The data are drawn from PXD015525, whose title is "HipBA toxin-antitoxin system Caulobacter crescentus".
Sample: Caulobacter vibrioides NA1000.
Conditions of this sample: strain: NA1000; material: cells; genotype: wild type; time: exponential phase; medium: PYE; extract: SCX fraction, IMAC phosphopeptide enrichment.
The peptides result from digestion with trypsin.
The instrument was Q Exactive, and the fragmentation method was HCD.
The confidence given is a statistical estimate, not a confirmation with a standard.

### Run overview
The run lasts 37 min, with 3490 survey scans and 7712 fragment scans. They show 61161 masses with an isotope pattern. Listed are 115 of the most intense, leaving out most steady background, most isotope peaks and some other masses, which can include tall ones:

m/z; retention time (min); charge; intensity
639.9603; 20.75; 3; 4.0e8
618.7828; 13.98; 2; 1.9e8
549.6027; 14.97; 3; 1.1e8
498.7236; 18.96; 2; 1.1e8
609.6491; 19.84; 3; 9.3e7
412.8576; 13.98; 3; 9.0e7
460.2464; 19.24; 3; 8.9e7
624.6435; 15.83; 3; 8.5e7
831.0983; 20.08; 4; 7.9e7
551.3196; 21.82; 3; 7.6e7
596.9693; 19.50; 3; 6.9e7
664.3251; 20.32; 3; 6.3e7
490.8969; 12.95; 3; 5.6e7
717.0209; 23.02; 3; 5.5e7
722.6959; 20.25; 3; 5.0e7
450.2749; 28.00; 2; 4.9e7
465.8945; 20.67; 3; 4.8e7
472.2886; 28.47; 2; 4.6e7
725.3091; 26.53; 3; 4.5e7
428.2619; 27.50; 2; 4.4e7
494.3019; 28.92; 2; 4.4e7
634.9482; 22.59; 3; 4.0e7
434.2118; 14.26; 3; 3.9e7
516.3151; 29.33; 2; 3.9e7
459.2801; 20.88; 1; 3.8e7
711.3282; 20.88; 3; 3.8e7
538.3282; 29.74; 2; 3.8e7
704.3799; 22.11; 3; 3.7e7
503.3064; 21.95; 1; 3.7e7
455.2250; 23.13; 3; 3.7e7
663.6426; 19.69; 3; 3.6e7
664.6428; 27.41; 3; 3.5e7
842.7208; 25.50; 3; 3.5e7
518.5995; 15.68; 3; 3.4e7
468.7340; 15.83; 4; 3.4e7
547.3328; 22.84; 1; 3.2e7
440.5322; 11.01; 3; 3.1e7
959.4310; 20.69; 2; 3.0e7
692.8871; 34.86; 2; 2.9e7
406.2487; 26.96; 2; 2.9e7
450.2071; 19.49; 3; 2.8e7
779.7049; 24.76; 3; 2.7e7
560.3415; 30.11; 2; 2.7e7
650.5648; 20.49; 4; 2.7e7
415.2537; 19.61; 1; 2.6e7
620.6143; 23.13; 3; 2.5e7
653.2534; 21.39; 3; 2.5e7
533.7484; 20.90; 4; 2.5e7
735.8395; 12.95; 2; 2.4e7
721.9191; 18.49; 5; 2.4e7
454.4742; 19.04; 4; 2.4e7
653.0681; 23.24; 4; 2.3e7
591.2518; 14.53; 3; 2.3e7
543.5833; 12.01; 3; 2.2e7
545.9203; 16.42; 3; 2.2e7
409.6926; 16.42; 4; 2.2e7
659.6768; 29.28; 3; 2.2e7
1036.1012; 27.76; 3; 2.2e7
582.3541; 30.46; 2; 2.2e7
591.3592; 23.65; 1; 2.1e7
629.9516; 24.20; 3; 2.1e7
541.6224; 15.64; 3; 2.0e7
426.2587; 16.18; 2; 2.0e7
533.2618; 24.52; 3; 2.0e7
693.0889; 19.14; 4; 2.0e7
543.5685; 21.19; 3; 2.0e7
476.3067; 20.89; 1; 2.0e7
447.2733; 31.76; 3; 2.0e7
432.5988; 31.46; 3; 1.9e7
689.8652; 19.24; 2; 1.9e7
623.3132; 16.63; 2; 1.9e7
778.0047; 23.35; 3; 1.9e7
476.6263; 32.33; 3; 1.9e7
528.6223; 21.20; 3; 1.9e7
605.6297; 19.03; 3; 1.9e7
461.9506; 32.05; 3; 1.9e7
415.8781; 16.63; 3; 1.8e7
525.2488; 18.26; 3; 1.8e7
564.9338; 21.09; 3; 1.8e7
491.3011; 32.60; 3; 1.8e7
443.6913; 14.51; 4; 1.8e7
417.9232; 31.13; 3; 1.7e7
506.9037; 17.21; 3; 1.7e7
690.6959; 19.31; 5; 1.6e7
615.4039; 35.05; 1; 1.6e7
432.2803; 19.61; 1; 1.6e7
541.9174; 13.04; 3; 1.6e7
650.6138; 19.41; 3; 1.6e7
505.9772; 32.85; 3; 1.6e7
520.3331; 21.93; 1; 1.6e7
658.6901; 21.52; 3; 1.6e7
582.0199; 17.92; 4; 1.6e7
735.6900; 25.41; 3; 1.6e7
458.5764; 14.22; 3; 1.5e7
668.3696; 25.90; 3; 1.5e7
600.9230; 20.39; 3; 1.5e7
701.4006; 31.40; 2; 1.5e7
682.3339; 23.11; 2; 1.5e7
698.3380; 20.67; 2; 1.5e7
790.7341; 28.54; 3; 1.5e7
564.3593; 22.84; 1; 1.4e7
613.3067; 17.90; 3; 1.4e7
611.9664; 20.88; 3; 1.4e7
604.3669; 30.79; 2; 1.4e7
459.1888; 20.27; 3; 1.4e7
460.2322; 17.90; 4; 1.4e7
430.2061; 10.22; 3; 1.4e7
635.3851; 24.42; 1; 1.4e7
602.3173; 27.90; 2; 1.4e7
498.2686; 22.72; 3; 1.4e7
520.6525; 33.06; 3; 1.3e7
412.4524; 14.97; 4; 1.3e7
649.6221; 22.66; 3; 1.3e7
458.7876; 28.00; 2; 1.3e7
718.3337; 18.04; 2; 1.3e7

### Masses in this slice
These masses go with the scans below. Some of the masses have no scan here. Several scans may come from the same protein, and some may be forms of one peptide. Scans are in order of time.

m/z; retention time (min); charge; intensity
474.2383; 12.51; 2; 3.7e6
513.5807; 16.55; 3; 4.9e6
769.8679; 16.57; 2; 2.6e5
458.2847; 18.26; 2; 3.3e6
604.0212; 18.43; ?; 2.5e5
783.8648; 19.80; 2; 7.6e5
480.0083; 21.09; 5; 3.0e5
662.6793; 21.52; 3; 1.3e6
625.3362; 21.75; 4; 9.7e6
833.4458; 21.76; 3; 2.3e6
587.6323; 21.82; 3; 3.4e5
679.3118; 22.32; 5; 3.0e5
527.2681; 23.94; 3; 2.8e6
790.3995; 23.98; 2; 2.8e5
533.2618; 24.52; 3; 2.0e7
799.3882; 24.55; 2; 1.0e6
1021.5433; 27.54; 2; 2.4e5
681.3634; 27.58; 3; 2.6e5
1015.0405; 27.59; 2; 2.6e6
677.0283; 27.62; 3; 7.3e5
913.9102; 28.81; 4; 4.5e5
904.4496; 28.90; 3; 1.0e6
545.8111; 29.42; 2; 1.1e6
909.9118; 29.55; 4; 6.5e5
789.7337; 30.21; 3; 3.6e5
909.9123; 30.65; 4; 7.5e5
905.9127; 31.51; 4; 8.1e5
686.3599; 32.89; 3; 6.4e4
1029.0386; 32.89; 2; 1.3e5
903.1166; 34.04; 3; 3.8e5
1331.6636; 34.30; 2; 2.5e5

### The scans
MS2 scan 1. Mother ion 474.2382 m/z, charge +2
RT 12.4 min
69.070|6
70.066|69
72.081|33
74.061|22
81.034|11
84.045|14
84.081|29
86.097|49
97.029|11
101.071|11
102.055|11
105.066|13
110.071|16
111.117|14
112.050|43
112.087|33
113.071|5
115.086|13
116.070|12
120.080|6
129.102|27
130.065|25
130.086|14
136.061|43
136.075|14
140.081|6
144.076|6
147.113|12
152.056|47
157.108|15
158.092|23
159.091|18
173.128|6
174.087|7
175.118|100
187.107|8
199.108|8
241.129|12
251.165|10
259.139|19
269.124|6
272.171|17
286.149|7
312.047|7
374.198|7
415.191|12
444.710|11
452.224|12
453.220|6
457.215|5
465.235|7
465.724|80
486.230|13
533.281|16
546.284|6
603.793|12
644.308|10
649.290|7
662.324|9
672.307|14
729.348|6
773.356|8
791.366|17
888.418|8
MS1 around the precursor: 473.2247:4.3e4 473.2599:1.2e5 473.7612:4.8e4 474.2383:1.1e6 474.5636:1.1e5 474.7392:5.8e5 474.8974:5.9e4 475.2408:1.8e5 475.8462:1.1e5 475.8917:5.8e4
Match: REEAWTR [near certain]
Peak assignments: 175.12 y1, 533.28 y4, 662.32 y5, 791.37 y6, 286.15 b2, 415.19 b3, 486.23 b4, 672.31 b5, 773.36 b6, 157.11 y1-H2O, 158.09 y1-NH3, 259.14 y2-NH3, 644.31 y5-H2O, 269.12 b2-NH3, 465.24 precursor-H2O++, 465.72 precursor-NH3++, 74.06 imm. T, 84.05 imm. E-H2O, 102.06 imm. E, 112.09 imm. R-NH3, 159.09 imm. W

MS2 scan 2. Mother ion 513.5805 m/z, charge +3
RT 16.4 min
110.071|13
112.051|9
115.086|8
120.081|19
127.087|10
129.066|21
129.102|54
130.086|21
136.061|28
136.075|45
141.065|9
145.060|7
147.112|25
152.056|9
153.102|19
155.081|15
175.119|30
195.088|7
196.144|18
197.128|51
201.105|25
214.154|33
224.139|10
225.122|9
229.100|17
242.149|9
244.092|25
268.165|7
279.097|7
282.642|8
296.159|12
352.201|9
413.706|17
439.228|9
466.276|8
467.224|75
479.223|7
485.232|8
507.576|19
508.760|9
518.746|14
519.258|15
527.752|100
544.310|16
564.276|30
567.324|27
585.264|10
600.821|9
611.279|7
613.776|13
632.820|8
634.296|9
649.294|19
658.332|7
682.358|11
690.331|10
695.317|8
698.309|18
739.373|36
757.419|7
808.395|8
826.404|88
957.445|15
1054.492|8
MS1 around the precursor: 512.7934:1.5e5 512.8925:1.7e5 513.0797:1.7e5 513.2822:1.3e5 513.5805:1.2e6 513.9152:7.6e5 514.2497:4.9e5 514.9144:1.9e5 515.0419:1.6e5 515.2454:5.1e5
Match: QLAGDPMSGDTYRK [near certain]
Peak assignments: 147.11 y1, 466.28 y3, 567.32 y4, 739.37 y6, 826.40 y7, 413.71 y7++, 957.45 y8, 479.22 y8++, 1054.49 y9, 527.75 y9++, 585.26 y10++, 613.78 y11++, 649.29 y12++, 242.15 b2, 485.23 b5, 129.10 y1-H2O, 130.09 y1-NH3, 808.40 y7-H2O, 518.75 y9-H2O++, 224.14 b2-H2O, 225.12 b2-NH3, 296.16 b3-NH3, 352.20 b4-H2O, 467.22 b5-H2O, 564.28 b6-H2O, 695.32 b7-H2O, 214.15 a2, 507.58 precursor-H2O+++, 129.07 int. AG, 145.06 int. SG, 201.11 int. PM-CO, 229.10 int. PM, 244.09 int. AGD, 136.08 imm. Y

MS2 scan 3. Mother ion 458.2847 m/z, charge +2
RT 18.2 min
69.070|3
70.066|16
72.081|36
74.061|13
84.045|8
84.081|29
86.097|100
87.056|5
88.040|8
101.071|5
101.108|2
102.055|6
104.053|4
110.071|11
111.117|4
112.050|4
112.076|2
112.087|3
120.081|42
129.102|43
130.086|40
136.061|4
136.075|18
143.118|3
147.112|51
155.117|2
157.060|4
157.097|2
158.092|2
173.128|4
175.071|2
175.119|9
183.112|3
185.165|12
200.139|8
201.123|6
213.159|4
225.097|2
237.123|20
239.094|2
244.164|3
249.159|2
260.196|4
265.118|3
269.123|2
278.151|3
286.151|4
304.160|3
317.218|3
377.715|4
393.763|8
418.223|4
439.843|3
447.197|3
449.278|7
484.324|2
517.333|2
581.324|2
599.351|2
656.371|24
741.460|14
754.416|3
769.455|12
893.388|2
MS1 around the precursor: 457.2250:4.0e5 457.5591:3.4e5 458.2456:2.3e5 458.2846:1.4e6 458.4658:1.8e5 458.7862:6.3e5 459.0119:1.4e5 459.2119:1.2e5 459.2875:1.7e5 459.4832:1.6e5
Match: ERISLGIK [near certain]
Peak assignments: 147.11 y1, 260.20 y2, 317.22 y3, 517.33 y5, 393.76 y7++, 286.15 b2, 599.35 b5, 656.37 b6, 769.46 b7, 129.10 y1-H2O, 130.09 y1-NH3, 269.12 b2-NH3, 102.06 a1, 741.46 a7, 449.28 precursor-H2O++, 84.05 imm. E-H2O, 84.08 imm. K-NH3, 86.10 imm. L/I, 101.11 imm. K, 112.09 imm. R-NH3

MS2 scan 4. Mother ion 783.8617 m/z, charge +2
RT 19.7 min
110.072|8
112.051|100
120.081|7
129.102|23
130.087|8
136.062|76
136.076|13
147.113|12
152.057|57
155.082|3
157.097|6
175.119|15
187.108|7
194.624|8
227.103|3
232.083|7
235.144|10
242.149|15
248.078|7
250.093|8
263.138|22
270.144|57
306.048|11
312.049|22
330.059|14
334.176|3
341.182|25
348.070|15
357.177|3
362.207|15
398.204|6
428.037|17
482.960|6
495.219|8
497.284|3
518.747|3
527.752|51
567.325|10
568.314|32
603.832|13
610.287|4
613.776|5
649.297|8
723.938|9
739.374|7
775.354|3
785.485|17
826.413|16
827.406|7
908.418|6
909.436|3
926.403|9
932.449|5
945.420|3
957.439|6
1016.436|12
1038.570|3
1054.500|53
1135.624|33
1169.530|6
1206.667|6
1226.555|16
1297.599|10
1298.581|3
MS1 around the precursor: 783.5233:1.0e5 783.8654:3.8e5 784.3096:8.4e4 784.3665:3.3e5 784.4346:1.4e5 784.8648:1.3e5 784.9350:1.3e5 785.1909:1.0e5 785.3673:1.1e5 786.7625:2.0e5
Relative to scan 2, this peptide measures about 27.99 Da heavier. Recurring here: scan 2's y4, y6, y7, y8, y9, y9++, y11++ and y12++. Moved by the same mass: scan 2's b2 to 270.14.
Match: [Formyl]-QLAGDPMSGDTYRK [very likely]
Peak assignments: 147.11 y1, 567.33 y4, 739.37 y6, 826.41 y7, 957.44 y8, 1054.50 y9, 527.75 y9++, 1169.53 y10, 1226.56 y11, 613.78 y11++, 1297.60 y12, 649.30 y12++, 270.14 b2, 341.18 b3, 398.20 b4, 610.29 b6, 129.10 y1-H2O, 130.09 y1-NH3, 518.75 y9-H2O++, 495.22 b5-H2O, 242.15 a2, 775.35 precursor-NH3++, 357.18 int. LAGD, 136.08 imm. Y

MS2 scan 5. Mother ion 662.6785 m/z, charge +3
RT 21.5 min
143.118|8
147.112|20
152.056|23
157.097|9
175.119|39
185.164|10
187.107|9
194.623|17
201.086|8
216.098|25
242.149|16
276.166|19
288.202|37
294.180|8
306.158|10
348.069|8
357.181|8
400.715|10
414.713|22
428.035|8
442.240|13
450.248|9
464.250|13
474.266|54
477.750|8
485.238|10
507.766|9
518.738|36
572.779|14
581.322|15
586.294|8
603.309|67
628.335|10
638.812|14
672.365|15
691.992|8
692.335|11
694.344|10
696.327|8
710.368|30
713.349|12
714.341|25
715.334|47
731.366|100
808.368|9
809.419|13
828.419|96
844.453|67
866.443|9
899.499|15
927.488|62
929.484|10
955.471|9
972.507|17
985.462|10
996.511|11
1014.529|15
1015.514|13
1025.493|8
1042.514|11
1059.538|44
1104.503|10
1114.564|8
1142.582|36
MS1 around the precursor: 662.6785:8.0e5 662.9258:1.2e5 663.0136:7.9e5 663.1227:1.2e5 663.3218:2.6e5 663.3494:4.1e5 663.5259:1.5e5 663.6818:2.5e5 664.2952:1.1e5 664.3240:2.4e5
Match: AEQRTELVSQLQEGEIR [near certain]
Peak assignments: 175.12 y1, 288.20 y2, 474.27 y4, 603.31 y5, 731.37 y6, 844.45 y7, 972.51 y8, 1059.54 y9, 201.09 b2, 586.29 b5, 715.33 b6, 828.42 b7, 414.71 b7++, 927.49 b8, 464.25 b8++, 1014.53 b9, 507.77 b9++, 1142.58 b10, 628.34 b11++, 713.35 y6-H2O, 714.34 y6-NH3, 357.18 y6-H2O++, 477.75 y8-H2O++, 1042.51 y9-NH3, 996.51 b9-H2O, 187.11 int. VS, 216.10 int. SQ, 242.15 int. QL

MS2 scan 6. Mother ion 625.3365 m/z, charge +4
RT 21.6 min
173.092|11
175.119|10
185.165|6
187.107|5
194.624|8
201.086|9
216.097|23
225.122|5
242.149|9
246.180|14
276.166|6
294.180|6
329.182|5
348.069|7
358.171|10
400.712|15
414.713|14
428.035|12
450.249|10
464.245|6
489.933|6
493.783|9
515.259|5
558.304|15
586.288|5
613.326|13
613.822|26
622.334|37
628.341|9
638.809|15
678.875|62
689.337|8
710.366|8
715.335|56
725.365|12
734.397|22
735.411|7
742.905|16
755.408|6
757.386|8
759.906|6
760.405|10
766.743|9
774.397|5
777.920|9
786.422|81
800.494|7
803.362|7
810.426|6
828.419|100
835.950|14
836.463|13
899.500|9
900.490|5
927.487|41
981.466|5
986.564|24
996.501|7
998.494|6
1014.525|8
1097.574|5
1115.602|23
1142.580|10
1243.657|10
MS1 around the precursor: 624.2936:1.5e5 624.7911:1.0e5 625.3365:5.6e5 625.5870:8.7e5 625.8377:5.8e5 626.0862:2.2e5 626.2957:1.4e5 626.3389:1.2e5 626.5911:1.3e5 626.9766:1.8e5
Against scan 5, the neutral mass is about 512.30 Da heavier. The peaks in common include scan 5's b5, b6, b7, b7++, b8, b8++, b9 and b10. Moved by the same mass: that scan's y2 to 800.49 (y7 here), y4 to 986.56 (y9 here), y5 to 1115.60 (y10 here), y6 to 1243.66 (y11 here).
Match: AEQRTELVSQLQEGEIREGVVK [near certain]
Peak assignments: 246.18 y2, 800.49 y7, 986.56 y9, 493.78 y9++, 1115.60 y10, 558.30 y10++, 1243.66 y11, 622.33 y11++, 678.88 y12++, 742.91 y13++, 786.42 y14++, 835.95 y15++, 766.74 y20+++, 201.09 b2, 586.29 b5, 715.34 b6, 358.17 b6++, 828.42 b7, 414.71 b7++, 927.49 b8, 464.25 b8++, 1014.53 b9, 1142.58 b10, 613.33 y11-H2O++, 613.82 y11-NH3++, 734.40 y13-NH3++, 996.50 b9-H2O, 173.09 a2, 187.11 int. VS, 216.10 int. SQ, 242.15 int. QL, 329.18 int. SQL, 515.26 int. EQRT

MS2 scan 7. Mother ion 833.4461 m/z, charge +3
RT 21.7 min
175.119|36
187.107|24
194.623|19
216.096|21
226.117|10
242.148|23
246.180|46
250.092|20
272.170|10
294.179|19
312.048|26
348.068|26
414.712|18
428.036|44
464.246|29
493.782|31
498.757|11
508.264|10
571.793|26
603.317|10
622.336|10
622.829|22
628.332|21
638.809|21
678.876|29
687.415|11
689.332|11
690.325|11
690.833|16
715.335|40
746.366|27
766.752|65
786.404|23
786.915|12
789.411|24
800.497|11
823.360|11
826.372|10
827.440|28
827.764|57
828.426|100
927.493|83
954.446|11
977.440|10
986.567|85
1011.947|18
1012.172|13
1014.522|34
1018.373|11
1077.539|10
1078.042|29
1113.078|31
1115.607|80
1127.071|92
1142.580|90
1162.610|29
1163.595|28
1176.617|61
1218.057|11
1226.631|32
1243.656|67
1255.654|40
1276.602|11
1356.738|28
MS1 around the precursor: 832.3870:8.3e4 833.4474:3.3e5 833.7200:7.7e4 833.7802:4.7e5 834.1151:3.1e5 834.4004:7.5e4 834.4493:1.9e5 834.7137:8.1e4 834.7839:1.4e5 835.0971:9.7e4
The same neutral mass as scan 6, in a different charge state and at about the same time. The peaks in common include that scan's y7, y9, y9++, y10, y11, y11++, y12++ and y20+++.
Match: AEQRTELVSQLQEGEIREGVVK [near certain]
Peak assignments: 246.18 y2, 687.42 y6, 800.50 y7, 986.57 y9, 493.78 y9++, 1115.61 y10, 1243.66 y11, 622.34 y11++, 1356.74 y12, 678.88 y12++, 766.75 y20+++, 715.34 b6, 828.43 b7, 414.71 b7++, 927.49 b8, 464.25 b8++, 1014.52 b9, 1142.58 b10, 571.79 b10++, 1255.65 b11, 628.33 b11++, 1077.54 b19++, 1127.07 b20++, 1176.62 b21++, 1226.63 y11-NH3, 498.76 b9-H2O++, 827.44 precursor-H2O+++, 827.76 precursor-NH3+++, 187.11 int. VS, 216.10 int. SQ, 242.15 int. QL

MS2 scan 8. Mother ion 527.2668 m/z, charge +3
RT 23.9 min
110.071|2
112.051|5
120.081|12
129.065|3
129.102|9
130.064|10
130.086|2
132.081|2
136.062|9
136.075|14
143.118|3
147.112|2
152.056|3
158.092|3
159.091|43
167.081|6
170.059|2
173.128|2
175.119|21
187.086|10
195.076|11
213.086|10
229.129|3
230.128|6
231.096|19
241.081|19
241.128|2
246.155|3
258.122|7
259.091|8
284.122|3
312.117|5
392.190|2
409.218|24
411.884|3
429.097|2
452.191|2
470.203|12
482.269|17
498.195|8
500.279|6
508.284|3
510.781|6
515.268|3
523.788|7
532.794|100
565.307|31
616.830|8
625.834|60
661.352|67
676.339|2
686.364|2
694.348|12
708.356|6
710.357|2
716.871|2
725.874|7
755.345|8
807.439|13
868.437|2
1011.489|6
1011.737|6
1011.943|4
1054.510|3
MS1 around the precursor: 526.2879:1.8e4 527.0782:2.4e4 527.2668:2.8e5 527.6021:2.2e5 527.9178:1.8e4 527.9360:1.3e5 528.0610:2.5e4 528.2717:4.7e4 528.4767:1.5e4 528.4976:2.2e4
Match: EEAWTRLEGVYAR [near certain]
Peak assignments: 175.12 y1, 246.16 y2, 409.22 y3, 508.28 y4, 565.31 y5, 694.35 y6, 807.44 y7, 482.27 y8++, 532.79 y9++, 625.83 y10++, 661.35 y11++, 725.87 y12++, 259.09 b2, 158.09 y1-NH3, 229.13 y2-NH3, 392.19 y3-NH3, 676.34 y6-H2O, 523.79 y9-H2O++, 616.83 y10-H2O++, 716.87 y12-H2O++, 241.08 b2-H2O, 312.12 b3-H2O, 498.20 b4-H2O, 755.35 b6-H2O, 231.10 a2, 230.13 int. AW-CO, 258.12 int. AW, 500.28 int. TRLE, 515.27 int. AWTR, 136.08 imm. Y, 159.09 imm. W

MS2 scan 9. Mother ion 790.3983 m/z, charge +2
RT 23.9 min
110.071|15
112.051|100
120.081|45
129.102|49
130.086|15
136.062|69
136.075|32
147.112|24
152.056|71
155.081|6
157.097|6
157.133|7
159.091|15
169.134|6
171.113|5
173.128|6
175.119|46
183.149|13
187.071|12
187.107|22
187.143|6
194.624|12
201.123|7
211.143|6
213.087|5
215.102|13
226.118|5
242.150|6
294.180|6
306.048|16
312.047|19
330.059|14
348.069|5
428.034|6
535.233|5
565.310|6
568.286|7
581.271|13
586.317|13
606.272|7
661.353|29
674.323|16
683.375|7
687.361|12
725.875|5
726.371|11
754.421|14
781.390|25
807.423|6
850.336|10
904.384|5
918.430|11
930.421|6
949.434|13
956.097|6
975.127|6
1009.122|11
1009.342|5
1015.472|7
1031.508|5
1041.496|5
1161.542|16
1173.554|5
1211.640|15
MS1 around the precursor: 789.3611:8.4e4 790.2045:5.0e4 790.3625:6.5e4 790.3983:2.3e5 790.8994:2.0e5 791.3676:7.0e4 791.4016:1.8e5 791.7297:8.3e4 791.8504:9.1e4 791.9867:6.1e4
Same neutral mass as scan 8, at another charge and at about the same time. Recurring here: scan 8's y1, y5, y11++ and y12++.
Match: EEAWTRLEGVYAR [very likely]
Peak assignments: 175.12 y1, 565.31 y5, 661.35 y11++, 725.88 y12++, 1015.47 b8, 781.39 precursor-H2O++, 136.08 imm. Y, 159.09 imm. W
Looks chimeric with: AAGRDVIALSAGEPDFDTPDNIK [z=3] - 147.11 y1, 586.32 y5, 754.42 b8, 1161.54 y10, 1211.64 b13

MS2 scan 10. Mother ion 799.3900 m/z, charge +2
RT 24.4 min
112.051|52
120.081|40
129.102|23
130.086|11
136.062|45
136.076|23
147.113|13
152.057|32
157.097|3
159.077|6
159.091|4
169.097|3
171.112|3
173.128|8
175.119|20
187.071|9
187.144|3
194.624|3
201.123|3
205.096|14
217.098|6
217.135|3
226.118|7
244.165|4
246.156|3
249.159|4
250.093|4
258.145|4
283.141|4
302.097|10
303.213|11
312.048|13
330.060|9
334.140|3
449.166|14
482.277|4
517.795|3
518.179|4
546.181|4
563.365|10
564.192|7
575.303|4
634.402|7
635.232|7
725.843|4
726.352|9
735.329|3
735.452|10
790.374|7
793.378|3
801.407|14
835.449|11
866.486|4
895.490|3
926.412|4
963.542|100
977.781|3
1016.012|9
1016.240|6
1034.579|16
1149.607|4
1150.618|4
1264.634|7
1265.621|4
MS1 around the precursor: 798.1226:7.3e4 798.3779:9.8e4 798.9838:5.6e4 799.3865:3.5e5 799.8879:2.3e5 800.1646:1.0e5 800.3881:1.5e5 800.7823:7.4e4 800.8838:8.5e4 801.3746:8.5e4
Match: FGEDDAPMTAFIRK [near certain]
Peak assignments: 147.11 y1, 303.21 y2, 563.37 y4, 634.40 y5, 735.45 y6, 866.49 y7, 963.54 y8, 482.28 y8++, 1034.58 y9, 517.80 y9++, 1149.61 y10, 575.30 y10++, 1264.63 y11, 205.10 b2, 334.14 b3, 449.17 b4, 564.19 b5, 635.23 b6, 129.10 y1-H2O, 130.09 y1-NH3, 546.18 b5-H2O, 790.37 precursor-H2O++, 159.08 int. GE-CO, 169.10 int. AP, 187.07 int. GE, 302.10 int. GED, 120.08 imm. F, 1150.62 y10 isotope

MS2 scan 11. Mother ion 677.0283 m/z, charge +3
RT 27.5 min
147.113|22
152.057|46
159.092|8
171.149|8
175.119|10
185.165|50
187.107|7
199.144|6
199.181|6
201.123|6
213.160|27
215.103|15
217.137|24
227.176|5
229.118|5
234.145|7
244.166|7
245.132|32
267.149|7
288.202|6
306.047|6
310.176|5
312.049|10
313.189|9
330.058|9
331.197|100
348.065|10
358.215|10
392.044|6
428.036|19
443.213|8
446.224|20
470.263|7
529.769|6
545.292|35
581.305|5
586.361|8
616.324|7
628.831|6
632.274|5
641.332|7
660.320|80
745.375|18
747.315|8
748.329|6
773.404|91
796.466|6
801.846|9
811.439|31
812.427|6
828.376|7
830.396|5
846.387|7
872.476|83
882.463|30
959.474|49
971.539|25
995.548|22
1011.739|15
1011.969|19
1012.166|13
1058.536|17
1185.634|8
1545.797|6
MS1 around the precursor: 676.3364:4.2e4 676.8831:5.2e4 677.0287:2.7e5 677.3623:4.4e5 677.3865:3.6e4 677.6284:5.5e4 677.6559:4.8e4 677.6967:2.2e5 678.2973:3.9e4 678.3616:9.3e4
Match: IVSTSQEVDVVVLDVDPSK [near certain]
Peak assignments: 147.11 y1, 234.15 y2, 331.20 y3, 446.22 y4, 545.29 y5, 660.32 y6, 773.40 y7, 872.48 y8, 971.54 y9, 1185.63 y11, 213.16 b2, 616.32 b6, 745.38 b7, 959.47 b9, 1058.54 b10, 313.19 y3-H2O, 215.10 y4-NH3++, 470.26 b5-H2O, 185.17 a2, 171.15 int. VV-CO, 187.11 int. VS, 199.14 int. VV, 201.12 int. EV-CO, 229.12 int. EV, 443.21 int. EVDV

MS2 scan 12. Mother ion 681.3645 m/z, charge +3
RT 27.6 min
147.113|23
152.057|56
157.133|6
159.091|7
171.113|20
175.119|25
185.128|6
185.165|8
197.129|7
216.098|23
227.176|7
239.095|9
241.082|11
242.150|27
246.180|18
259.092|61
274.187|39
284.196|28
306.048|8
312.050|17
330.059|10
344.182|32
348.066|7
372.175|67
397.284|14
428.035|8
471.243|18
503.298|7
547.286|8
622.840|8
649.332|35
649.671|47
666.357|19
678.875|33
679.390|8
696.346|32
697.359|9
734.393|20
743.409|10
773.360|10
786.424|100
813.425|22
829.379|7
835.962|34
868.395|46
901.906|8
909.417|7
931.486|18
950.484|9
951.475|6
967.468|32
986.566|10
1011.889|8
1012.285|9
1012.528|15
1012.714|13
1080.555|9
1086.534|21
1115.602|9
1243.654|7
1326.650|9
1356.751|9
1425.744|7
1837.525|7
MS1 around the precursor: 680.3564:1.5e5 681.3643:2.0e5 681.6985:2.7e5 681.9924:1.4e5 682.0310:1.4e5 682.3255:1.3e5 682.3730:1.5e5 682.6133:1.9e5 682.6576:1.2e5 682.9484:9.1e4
Compared with scan 7, this peptide measures about 456.24 Da lighter. The peaks in common include that scan's y2, y9, y10, y11, y12 and y12++. Shifted by that mass: that scan's b6 to 259.09 (b2 here), b7 to 372.18 (b3 here), b8 to 471.24 (b4 here).
Match: [Formyl]-TELVSQLQEGEIREGVVK [very likely]
Peak assignments: 147.11 y1, 246.18 y2, 986.57 y9, 1115.60 y10, 1243.65 y11, 1356.75 y12, 678.88 y12++, 786.42 y14++, 835.96 y15++, 259.09 b2, 372.18 b3, 471.24 b4, 734.39 y13-NH3++, 241.08 b2-H2O, 344.18 a3

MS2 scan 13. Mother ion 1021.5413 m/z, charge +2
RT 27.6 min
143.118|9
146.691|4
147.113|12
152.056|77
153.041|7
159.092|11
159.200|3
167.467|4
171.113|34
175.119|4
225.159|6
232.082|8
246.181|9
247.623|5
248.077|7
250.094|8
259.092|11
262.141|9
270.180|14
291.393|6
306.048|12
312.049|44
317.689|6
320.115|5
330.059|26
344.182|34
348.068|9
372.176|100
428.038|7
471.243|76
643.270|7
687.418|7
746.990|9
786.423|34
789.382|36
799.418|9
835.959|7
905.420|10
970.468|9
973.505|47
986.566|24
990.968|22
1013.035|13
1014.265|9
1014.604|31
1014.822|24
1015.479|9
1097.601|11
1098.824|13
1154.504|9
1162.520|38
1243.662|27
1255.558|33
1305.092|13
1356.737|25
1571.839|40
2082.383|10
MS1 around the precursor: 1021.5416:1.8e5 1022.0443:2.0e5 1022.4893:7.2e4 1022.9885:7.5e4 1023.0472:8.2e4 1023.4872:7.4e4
Same neutral mass as scan 12, in a different charge state and at about the same time. Recurring here: that scan's b4, y1, y2, y9, y11, y12, y14++ and y15++.
Match: [Formyl]-TELVSQLQEGEIREGVVK [very likely]
Peak assignments: 147.11 y1, 246.18 y2, 687.42 y6, 986.57 y9, 1243.66 y11, 1356.74 y12, 1571.84 y14, 786.42 y14++, 835.96 y15++, 259.09 b2, 372.18 b3, 471.24 b4, 799.42 b7, 1097.60 y10-H2O, 344.18 a3, 1013.04 precursor-NH3++

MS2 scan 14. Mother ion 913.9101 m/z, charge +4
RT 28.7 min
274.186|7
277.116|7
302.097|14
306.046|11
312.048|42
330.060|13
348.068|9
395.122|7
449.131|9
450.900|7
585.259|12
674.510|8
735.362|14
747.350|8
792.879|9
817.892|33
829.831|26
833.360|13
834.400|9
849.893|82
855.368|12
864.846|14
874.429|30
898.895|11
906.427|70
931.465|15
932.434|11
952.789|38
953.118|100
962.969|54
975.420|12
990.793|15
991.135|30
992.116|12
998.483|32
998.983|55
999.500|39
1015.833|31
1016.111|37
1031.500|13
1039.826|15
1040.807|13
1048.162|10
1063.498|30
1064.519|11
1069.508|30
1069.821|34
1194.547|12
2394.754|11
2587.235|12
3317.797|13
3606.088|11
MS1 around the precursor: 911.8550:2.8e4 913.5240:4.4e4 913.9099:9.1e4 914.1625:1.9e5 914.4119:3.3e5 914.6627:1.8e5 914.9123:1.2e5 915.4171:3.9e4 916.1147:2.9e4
Match: ADDM[Oxidation]SFNPTRDDFEALLNDSM[Oxidation]GGRDFAEGTVVK [very likely]
Peak assignments: 735.36 y14++, 792.88 y15++, 849.89 y16++, 906.43 y17++, 962.97 y18++, 998.48 y19++, 952.79 y26+++, 990.79 y27+++, 1039.83 y28+++, 1194.55 y32+++, 302.10 b3, 449.13 b4, 864.85 b15++, 817.89 y16-CH4SO++, 953.12 y26+++ isotope, 991.14 y27+++ isotope, 998.98 y19++ isotope

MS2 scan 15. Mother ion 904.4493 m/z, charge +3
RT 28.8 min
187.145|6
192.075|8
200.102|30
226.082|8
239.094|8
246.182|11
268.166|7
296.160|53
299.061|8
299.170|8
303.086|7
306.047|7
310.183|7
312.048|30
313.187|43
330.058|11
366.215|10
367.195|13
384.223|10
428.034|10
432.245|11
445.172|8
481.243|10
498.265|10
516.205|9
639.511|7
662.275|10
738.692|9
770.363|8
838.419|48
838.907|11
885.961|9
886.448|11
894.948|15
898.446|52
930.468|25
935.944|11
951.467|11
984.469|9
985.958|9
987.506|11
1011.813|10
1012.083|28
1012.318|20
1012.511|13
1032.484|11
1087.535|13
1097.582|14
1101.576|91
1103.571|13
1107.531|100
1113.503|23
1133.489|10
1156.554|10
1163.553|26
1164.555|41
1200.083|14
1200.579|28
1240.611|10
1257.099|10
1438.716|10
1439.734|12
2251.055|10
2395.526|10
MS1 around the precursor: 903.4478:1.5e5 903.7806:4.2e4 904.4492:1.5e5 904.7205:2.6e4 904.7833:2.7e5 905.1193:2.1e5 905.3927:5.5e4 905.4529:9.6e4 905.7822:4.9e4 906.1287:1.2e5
Match: QALANPW[Dioxidation]EAFLEAHPVGSTVEGEVK [long shot]
Peak assignments: 246.18 y2, 432.25 y4, 1101.58 y11, 1438.72 y14, 1107.53 y20++, 1164.56 y21++, 1200.08 y22++, 200.10 b2, 313.19 b3, 384.22 b4, 498.27 b5, 987.51 y10-NH3, 296.16 b3-NH3, 366.22 b4-H2O, 367.20 b4-NH3, 481.24 b5-NH3, 898.45 precursor-H2O+++, 299.17 int. LAN, 445.17 int. PW[Dioxidation]E, 516.21 int. PW[Dioxidation]EA, 1200.58 y22++ isotope

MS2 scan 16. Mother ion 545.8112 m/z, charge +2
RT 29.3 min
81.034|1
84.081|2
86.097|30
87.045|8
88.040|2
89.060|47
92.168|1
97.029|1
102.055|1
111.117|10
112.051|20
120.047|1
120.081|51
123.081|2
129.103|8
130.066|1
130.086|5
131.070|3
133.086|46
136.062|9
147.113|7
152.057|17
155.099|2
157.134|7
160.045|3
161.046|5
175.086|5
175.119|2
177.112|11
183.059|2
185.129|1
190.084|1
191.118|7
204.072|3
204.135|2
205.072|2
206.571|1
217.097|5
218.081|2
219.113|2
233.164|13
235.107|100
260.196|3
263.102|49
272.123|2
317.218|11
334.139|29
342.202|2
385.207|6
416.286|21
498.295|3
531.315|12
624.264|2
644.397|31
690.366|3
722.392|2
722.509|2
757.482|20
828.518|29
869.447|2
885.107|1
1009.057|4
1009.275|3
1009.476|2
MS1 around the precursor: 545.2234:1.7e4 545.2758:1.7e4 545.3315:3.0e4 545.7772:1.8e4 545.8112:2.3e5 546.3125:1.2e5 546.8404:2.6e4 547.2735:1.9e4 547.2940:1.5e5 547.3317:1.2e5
Match: DFAIIDVGLK [near certain]
Peak assignments: 147.11 y1, 260.20 y2, 317.22 y3, 416.29 y4, 531.32 y5, 644.40 y6, 757.48 y7, 828.52 y8, 263.10 b2, 334.14 b3, 129.10 y1-H2O, 130.09 y1-NH3, 88.04 a1, 235.11 a2, 157.13 int. AI-CO, 185.13 int. AI, 191.12 int. FA-CO, 219.11 int. FA, 272.12 int. DVG, 342.20 int. IID, 385.21 int. IDVG, 84.08 imm. K-NH3, 86.10 imm. L/I, 120.08 imm. F

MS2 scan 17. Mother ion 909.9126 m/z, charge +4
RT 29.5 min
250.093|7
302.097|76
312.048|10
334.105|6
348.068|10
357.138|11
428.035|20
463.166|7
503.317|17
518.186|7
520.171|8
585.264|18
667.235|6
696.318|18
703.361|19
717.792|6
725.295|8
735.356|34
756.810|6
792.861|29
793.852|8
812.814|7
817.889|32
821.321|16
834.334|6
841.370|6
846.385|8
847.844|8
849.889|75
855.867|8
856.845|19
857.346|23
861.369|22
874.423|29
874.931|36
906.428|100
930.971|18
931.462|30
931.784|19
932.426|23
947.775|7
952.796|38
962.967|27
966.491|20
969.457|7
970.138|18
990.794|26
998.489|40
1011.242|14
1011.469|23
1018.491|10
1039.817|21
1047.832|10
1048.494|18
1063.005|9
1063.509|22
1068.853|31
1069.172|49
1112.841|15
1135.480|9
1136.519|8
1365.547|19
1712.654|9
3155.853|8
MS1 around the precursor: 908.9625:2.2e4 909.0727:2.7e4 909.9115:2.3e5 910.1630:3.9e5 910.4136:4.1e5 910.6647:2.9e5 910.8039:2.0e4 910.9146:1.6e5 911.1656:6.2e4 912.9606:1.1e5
Against scan 14, the neutral mass is about 15.99 Da lighter. Shared peaks include scan 14's y15++, y16++, y17++, y18++, y19++, y26+++, y27+++ and y28+++. Moved by the same mass, divided by the ion's charge: that scan's b15++ to 856.85.
Match: ADDMSFNPTRDDFEALLNDSM[Oxidation]GGRDFAEGTVVK [very likely]
Peak assignments: 503.32 y5, 735.36 y14++, 792.86 y15++, 849.89 y16++, 906.43 y17++, 962.97 y18++, 998.49 y19++, 1063.01 y20++, 952.80 y26+++, 990.79 y27+++, 1039.82 y28+++, 1068.85 y29+++, 302.10 b3, 520.17 b5, 667.24 b6, 1135.48 b10, 1365.55 b12, 756.81 b13++, 821.32 b14++, 1712.65 b15, 856.85 b15++, 817.89 y16-CH4SO++, 841.37 y16-NH3++, 930.97 y18-CH4SO++, 966.49 y19-CH4SO++, 812.81 b14-NH3++, 847.84 b15-H2O++, 334.11 int. DMS, 585.26 int. PTRDD, 857.35 b15++ isotope, 1063.51 y20++ isotope

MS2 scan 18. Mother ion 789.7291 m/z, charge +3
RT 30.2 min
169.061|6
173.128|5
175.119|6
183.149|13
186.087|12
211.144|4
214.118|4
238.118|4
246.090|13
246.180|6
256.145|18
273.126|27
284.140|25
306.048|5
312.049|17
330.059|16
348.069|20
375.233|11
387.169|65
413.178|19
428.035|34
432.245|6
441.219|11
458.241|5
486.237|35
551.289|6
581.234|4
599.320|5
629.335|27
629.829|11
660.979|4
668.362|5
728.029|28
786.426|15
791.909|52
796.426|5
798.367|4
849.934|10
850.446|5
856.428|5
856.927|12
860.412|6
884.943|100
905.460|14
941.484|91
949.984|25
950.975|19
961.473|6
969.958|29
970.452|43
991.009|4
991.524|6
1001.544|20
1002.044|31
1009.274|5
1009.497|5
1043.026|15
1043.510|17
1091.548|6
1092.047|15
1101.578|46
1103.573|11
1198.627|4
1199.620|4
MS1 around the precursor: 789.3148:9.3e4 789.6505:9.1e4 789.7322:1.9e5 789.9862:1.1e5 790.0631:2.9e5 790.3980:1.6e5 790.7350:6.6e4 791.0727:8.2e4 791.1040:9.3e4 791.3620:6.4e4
Match: ANPWEAFLEAHPVGSTVEGEVK [very likely]
Peak assignments: 246.18 y2, 432.25 y4, 905.46 y9, 1101.58 y11, 551.29 y11++, 849.93 y16++, 949.98 y18++, 1043.03 y19++, 1091.55 y20++, 728.03 y20+++, 186.09 b2, 169.06 b2-NH3, 581.23 b5-NH3, 798.37 b7-H2O, 1092.05 y20++ isotope

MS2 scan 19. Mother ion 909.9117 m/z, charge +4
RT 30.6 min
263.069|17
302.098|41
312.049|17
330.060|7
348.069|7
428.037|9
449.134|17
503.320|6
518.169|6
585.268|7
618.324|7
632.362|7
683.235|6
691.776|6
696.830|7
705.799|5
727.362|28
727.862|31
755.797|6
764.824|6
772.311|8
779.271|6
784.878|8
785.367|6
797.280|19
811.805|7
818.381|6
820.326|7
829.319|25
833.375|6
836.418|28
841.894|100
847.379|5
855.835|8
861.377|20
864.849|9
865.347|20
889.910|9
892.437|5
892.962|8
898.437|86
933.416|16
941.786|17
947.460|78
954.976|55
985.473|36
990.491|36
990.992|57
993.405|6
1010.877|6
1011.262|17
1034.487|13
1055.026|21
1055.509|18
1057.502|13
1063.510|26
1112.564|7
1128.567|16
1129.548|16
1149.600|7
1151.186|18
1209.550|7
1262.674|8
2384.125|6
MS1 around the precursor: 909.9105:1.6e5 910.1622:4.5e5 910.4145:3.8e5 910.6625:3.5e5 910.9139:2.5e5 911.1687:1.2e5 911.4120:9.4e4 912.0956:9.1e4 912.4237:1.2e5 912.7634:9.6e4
Against scan 14, the neutral mass is about 15.99 Da lighter. The peaks in common include scan 14's b3, b4 and b15++. Shifted by that mass, divided by the ion's charge: that scan's y14++ to 727.36, y15++ to 784.88, y16++ to 841.89, y17++ to 898.44, y18++ to 954.98.
Match: ADDM[Oxidation]SFNPTRDDFEALLNDSMGGRDFAEGTVVK [near certain]
Peak assignments: 503.32 y5, 632.36 y6, 618.32 y12++, 727.36 y14++, 784.88 y15++, 841.89 y16++, 898.44 y17++, 954.98 y18++, 990.49 y19++, 1055.03 y20++, 1128.57 y21++, 947.46 y26+++, 985.47 y27+++, 1034.49 y28+++, 1063.51 y29+++, 302.10 b3, 449.13 b4, 683.24 b6, 797.28 b7, 829.32 b14++, 864.85 b15++, 833.38 y16-NH3++, 889.91 y17-NH3++, 779.27 b7-H2O, 755.80 b13-H2O++, 820.33 b14-H2O++, 855.84 b15-H2O++, 263.07 int. DM[Oxidation], 585.27 int. PTRDD, 727.86 y14++ isotope, 990.99 y19++ isotope

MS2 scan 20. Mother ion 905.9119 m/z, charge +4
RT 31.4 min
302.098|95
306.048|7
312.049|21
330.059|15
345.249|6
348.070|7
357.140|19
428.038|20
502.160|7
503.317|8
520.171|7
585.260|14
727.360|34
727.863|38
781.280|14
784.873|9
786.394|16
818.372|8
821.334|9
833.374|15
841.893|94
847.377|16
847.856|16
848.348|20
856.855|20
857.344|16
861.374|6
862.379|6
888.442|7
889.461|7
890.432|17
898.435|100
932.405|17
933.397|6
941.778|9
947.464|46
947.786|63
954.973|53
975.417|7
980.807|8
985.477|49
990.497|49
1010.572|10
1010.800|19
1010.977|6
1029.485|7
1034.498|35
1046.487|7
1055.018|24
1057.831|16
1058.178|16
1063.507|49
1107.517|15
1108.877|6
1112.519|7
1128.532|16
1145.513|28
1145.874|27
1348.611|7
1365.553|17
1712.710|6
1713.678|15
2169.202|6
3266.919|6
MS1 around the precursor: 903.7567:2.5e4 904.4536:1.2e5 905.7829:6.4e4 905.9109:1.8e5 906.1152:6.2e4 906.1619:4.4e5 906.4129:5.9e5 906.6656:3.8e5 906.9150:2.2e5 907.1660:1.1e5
Against scan 19, this peptide measures about 16.00 Da lighter. Recurring here: that scan's y17++, y18++, y19++, y20++, y26+++, y27+++, y28+++ and y29+++. Shifted by that mass, divided by the ion's charge: that scan's b7 to 781.28, b14++ to 821.33, b15++ to 856.86.
Match: ADDMSFNPTRDDFEALLNDSMGGRDFAEGTVVK [near certain]
Peak assignments: 345.25 y3, 503.32 y5, 727.36 y14++, 784.87 y15++, 841.89 y16++, 898.44 y17++, 954.97 y18++, 990.50 y19++, 1055.02 y20++, 1128.53 y21++, 947.46 y26+++, 985.48 y27+++, 1034.50 y28+++, 1063.51 y29+++, 1145.51 y31+++, 302.10 b3, 520.17 b5, 781.28 b7, 1365.55 b12, 821.33 b14++, 1712.71 b15, 856.86 b15++, 833.37 y16-NH3++, 1046.49 y20-NH3++, 502.16 b5-H2O, 847.86 b15-H2O++, 848.35 b15-NH3++, 585.26 int. PTRDD, 727.86 y14++ isotope

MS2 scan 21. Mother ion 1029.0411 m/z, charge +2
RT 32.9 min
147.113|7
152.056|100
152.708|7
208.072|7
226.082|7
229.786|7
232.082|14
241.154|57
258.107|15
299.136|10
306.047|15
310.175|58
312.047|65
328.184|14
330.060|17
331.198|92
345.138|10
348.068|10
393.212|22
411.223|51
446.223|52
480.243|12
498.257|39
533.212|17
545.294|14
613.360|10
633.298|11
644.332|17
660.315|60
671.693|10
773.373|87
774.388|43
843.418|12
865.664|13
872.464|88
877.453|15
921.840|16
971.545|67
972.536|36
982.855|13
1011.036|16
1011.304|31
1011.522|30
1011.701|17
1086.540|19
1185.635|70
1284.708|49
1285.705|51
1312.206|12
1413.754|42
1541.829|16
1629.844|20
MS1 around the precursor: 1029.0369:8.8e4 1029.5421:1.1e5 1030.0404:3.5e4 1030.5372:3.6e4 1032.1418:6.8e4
Against scan 11, the neutral mass is about 28.00 Da heavier. Recurring here: that scan's y1, y3, y4, y5, y6, y8, y9 and y11. Moved by the same mass: scan 11's b6 to 644.33, b7 to 773.37, b10 to 1086.54.
Match: [Formyl]-IVSTSQEVDVVVLDVDPSK [very likely]
Peak assignments: 147.11 y1, 331.20 y3, 446.22 y4, 545.29 y5, 660.32 y6, 872.46 y8, 971.55 y9, 1185.64 y11, 1284.71 y12, 1413.75 y13, 1541.83 y14, 241.15 b2, 328.18 b3, 644.33 b6, 773.37 b7, 1086.54 b10, 310.18 b3-H2O, 411.22 b4-H2O, 498.26 b5-H2O, 258.11 int. QE, 345.14 int. SQE, 1285.71 y12 isotope

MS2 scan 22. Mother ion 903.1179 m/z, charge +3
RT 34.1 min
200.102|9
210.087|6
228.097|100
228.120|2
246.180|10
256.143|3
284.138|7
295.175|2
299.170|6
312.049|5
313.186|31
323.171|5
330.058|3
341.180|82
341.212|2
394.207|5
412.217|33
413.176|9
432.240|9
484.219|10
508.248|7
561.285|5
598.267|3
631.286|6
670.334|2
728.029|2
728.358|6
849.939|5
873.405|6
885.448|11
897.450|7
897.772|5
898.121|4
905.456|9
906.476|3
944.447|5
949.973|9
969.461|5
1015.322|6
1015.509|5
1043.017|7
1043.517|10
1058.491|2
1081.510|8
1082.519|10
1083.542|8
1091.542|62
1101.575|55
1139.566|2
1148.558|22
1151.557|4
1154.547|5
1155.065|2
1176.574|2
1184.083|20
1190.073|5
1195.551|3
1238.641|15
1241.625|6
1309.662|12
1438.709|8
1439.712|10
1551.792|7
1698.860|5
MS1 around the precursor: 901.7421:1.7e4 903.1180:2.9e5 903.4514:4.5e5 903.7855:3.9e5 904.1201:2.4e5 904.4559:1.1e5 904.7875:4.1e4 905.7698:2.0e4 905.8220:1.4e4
Relative to scan 18, this peptide measures about 340.17 Da heavier. Recurring here: scan 18's y2, y4, y9, y11, y16++, y18++, y19++ and y20++.
Match: [Formyl]-QALANPWEAFLEAHPVGSTVEGEVK [very likely]
Peak assignments: 246.18 y2, 432.24 y4, 561.29 y5, 905.46 y9, 1101.58 y11, 1238.64 y12, 1309.66 y13, 1438.71 y14, 1551.79 y15, 1698.86 y16, 849.94 y16++, 885.45 y17++, 949.97 y18++, 1043.02 y19++, 1091.54 y20++, 1148.56 y21++, 1184.08 y22++, 228.10 b2, 341.18 b3, 412.22 b4, 1139.57 y21-H2O++, 210.09 b2-H2O, 323.17 b3-H2O, 394.21 b4-H2O, 508.25 b5-H2O, 200.10 a2, 313.19 a3, 256.14 int. PW-CO, 284.14 int. PW, 299.17 int. LAN, 484.22 int. PWEA, 631.29 int. PWEAF, 1043.52 y19++ isotope, 1439.71 y14 isotope

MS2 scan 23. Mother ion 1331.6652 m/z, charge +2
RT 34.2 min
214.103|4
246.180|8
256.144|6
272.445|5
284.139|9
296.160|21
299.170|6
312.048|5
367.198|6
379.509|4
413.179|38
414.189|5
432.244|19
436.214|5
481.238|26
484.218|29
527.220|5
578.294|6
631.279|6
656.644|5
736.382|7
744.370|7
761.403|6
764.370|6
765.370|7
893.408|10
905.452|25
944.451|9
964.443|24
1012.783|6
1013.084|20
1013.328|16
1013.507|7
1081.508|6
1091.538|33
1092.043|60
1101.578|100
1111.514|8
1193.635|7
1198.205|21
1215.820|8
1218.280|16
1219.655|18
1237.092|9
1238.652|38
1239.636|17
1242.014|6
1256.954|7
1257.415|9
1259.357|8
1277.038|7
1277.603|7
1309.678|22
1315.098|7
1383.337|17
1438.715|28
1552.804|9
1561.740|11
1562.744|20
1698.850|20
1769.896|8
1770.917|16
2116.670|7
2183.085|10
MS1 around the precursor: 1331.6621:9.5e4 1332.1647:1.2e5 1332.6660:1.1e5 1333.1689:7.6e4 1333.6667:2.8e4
Against scan 22, this peptide measures about 45.02 Da lighter. The peaks in common include that scan's y4, y9, y11, y12, y13, y14, y16 and y20++. Shifted by that mass: that scan's b3 to 296.16, b4 to 367.20.
Match: [Gln->pyro-Glu]-QALANPWEAFLEAHPVGSTVEGEVK [near certain]
Peak assignments: 246.18 y2, 432.24 y4, 761.40 y7, 905.45 y9, 1101.58 y11, 1238.65 y12, 1309.68 y13, 1438.72 y14, 1698.85 y16, 1769.90 y17, 1091.54 y20++, 296.16 b3, 367.20 b4, 481.24 b5, 578.29 b6, 764.37 b7, 893.41 b8, 964.44 b9, 1111.51 b10, 1561.74 b14, 744.37 y7-NH3, 256.14 int. PW-CO, 284.14 int. PW, 299.17 int. LAN, 413.18 int. PWE, 484.22 int. PWEA, 527.22 int. NPWE, 1092.04 y20++ isotope, 1562.74 b14 isotope

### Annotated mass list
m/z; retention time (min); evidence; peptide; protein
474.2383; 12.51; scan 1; REEAWTR; 30S ribosomal protein S1 (A0A0H3CCW5)
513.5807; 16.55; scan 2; QLAGDPMSGDTYRK; 30S ribosomal protein S1 (A0A0H3CCW5)
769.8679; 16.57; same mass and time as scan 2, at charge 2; QLAGDPMSGDTYRK; 30S ribosomal protein S1 (A0A0H3CCW5)
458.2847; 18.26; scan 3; ERISLGIK; 30S ribosomal protein S1 (A0A0H3CCW5)
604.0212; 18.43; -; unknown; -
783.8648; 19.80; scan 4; [Formyl]-QLAGDPMSGDTYRK; 30S ribosomal protein S1 (A0A0H3CCW5)
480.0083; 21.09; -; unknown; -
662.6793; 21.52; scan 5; AEQRTELVSQLQEGEIR; 30S ribosomal protein S1 (A0A0H3CCW5)
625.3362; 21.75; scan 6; AEQRTELVSQLQEGEIREGVVK; 30S ribosomal protein S1 (A0A0H3CCW5)
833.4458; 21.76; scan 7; AEQRTELVSQLQEGEIREGVVK; 30S ribosomal protein S1 (A0A0H3CCW5)
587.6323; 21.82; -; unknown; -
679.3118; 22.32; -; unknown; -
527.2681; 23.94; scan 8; EEAWTRLEGVYAR; 30S ribosomal protein S1 (A0A0H3CCW5)
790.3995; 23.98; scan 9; EEAWTRLEGVYAR; 30S ribosomal protein S1 (A0A0H3CCW5)
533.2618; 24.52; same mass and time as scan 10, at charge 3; FGEDDAPMTAFIRK; 30S ribosomal protein S1 (A0A0H3CCW5)
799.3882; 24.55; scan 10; FGEDDAPMTAFIRK; 30S ribosomal protein S1 (A0A0H3CCW5)
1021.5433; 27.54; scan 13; [Formyl]-TELVSQLQEGEIREGVVK; 30S ribosomal protein S1 (A0A0H3CCW5)
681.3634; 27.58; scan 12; [Formyl]-TELVSQLQEGEIREGVVK; 30S ribosomal protein S1 (A0A0H3CCW5)
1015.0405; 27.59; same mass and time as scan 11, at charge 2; IVSTSQEVDVVVLDVDPSK; 30S ribosomal protein S1 (A0A0H3CCW5)
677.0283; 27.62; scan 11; IVSTSQEVDVVVLDVDPSK; 30S ribosomal protein S1 (A0A0H3CCW5)
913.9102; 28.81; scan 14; ADDM[Oxidation]SFNPTRDDFEALLNDSM[Oxidation]GGRDFAEGTVVK; 30S ribosomal protein S1 (A0A0H3CCW5)
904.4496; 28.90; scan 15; QALANPW[Dioxidation]EAFLEAHPVGSTVEGEVK (only a guess); 30S ribosomal protein S1 (A0A0H3CCW5), if the peptide is right
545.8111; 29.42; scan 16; DFAIIDVGLK; 30S ribosomal protein S1 (A0A0H3CCW5)
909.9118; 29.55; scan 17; ADDMSFNPTRDDFEALLNDSM[Oxidation]GGRDFAEGTVVK; 30S ribosomal protein S1 (A0A0H3CCW5)
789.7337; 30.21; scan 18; ANPWEAFLEAHPVGSTVEGEVK; 30S ribosomal protein S1 (A0A0H3CCW5)
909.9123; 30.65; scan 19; ADDM[Oxidation]SFNPTRDDFEALLNDSMGGRDFAEGTVVK; 30S ribosomal protein S1 (A0A0H3CCW5)
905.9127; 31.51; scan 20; ADDMSFNPTRDDFEALLNDSMGGRDFAEGTVVK; 30S ribosomal protein S1 (A0A0H3CCW5)
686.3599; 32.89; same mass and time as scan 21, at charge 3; [Formyl]-IVSTSQEVDVVVLDVDPSK; 30S ribosomal protein S1 (A0A0H3CCW5)
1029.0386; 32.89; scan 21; [Formyl]-IVSTSQEVDVVVLDVDPSK; 30S ribosomal protein S1 (A0A0H3CCW5)
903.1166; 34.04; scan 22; [Formyl]-QALANPWEAFLEAHPVGSTVEGEVK; 30S ribosomal protein S1 (A0A0H3CCW5)
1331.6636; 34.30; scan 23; [Gln->pyro-Glu]-QALANPWEAFLEAHPVGSTVEGEVK; 30S ribosomal protein S1 (A0A0H3CCW5)

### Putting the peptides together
- Scans 1, 2, 3, 4, 5, 6, 7, 8, 9, 10, 11, 12, 13, 14, 16, 17, 18, 19, 20, 21, 22 and 23: 13 peptides of 30S ribosomal protein S1 (CCNA_03702, A0A0H3CCW5). These scans cover residues 2-34, 43-52, 101-114, 189-210, 331-349, 358-382, 437-458 and 478-491 of its 569 residues. Scan 15 may belong here too.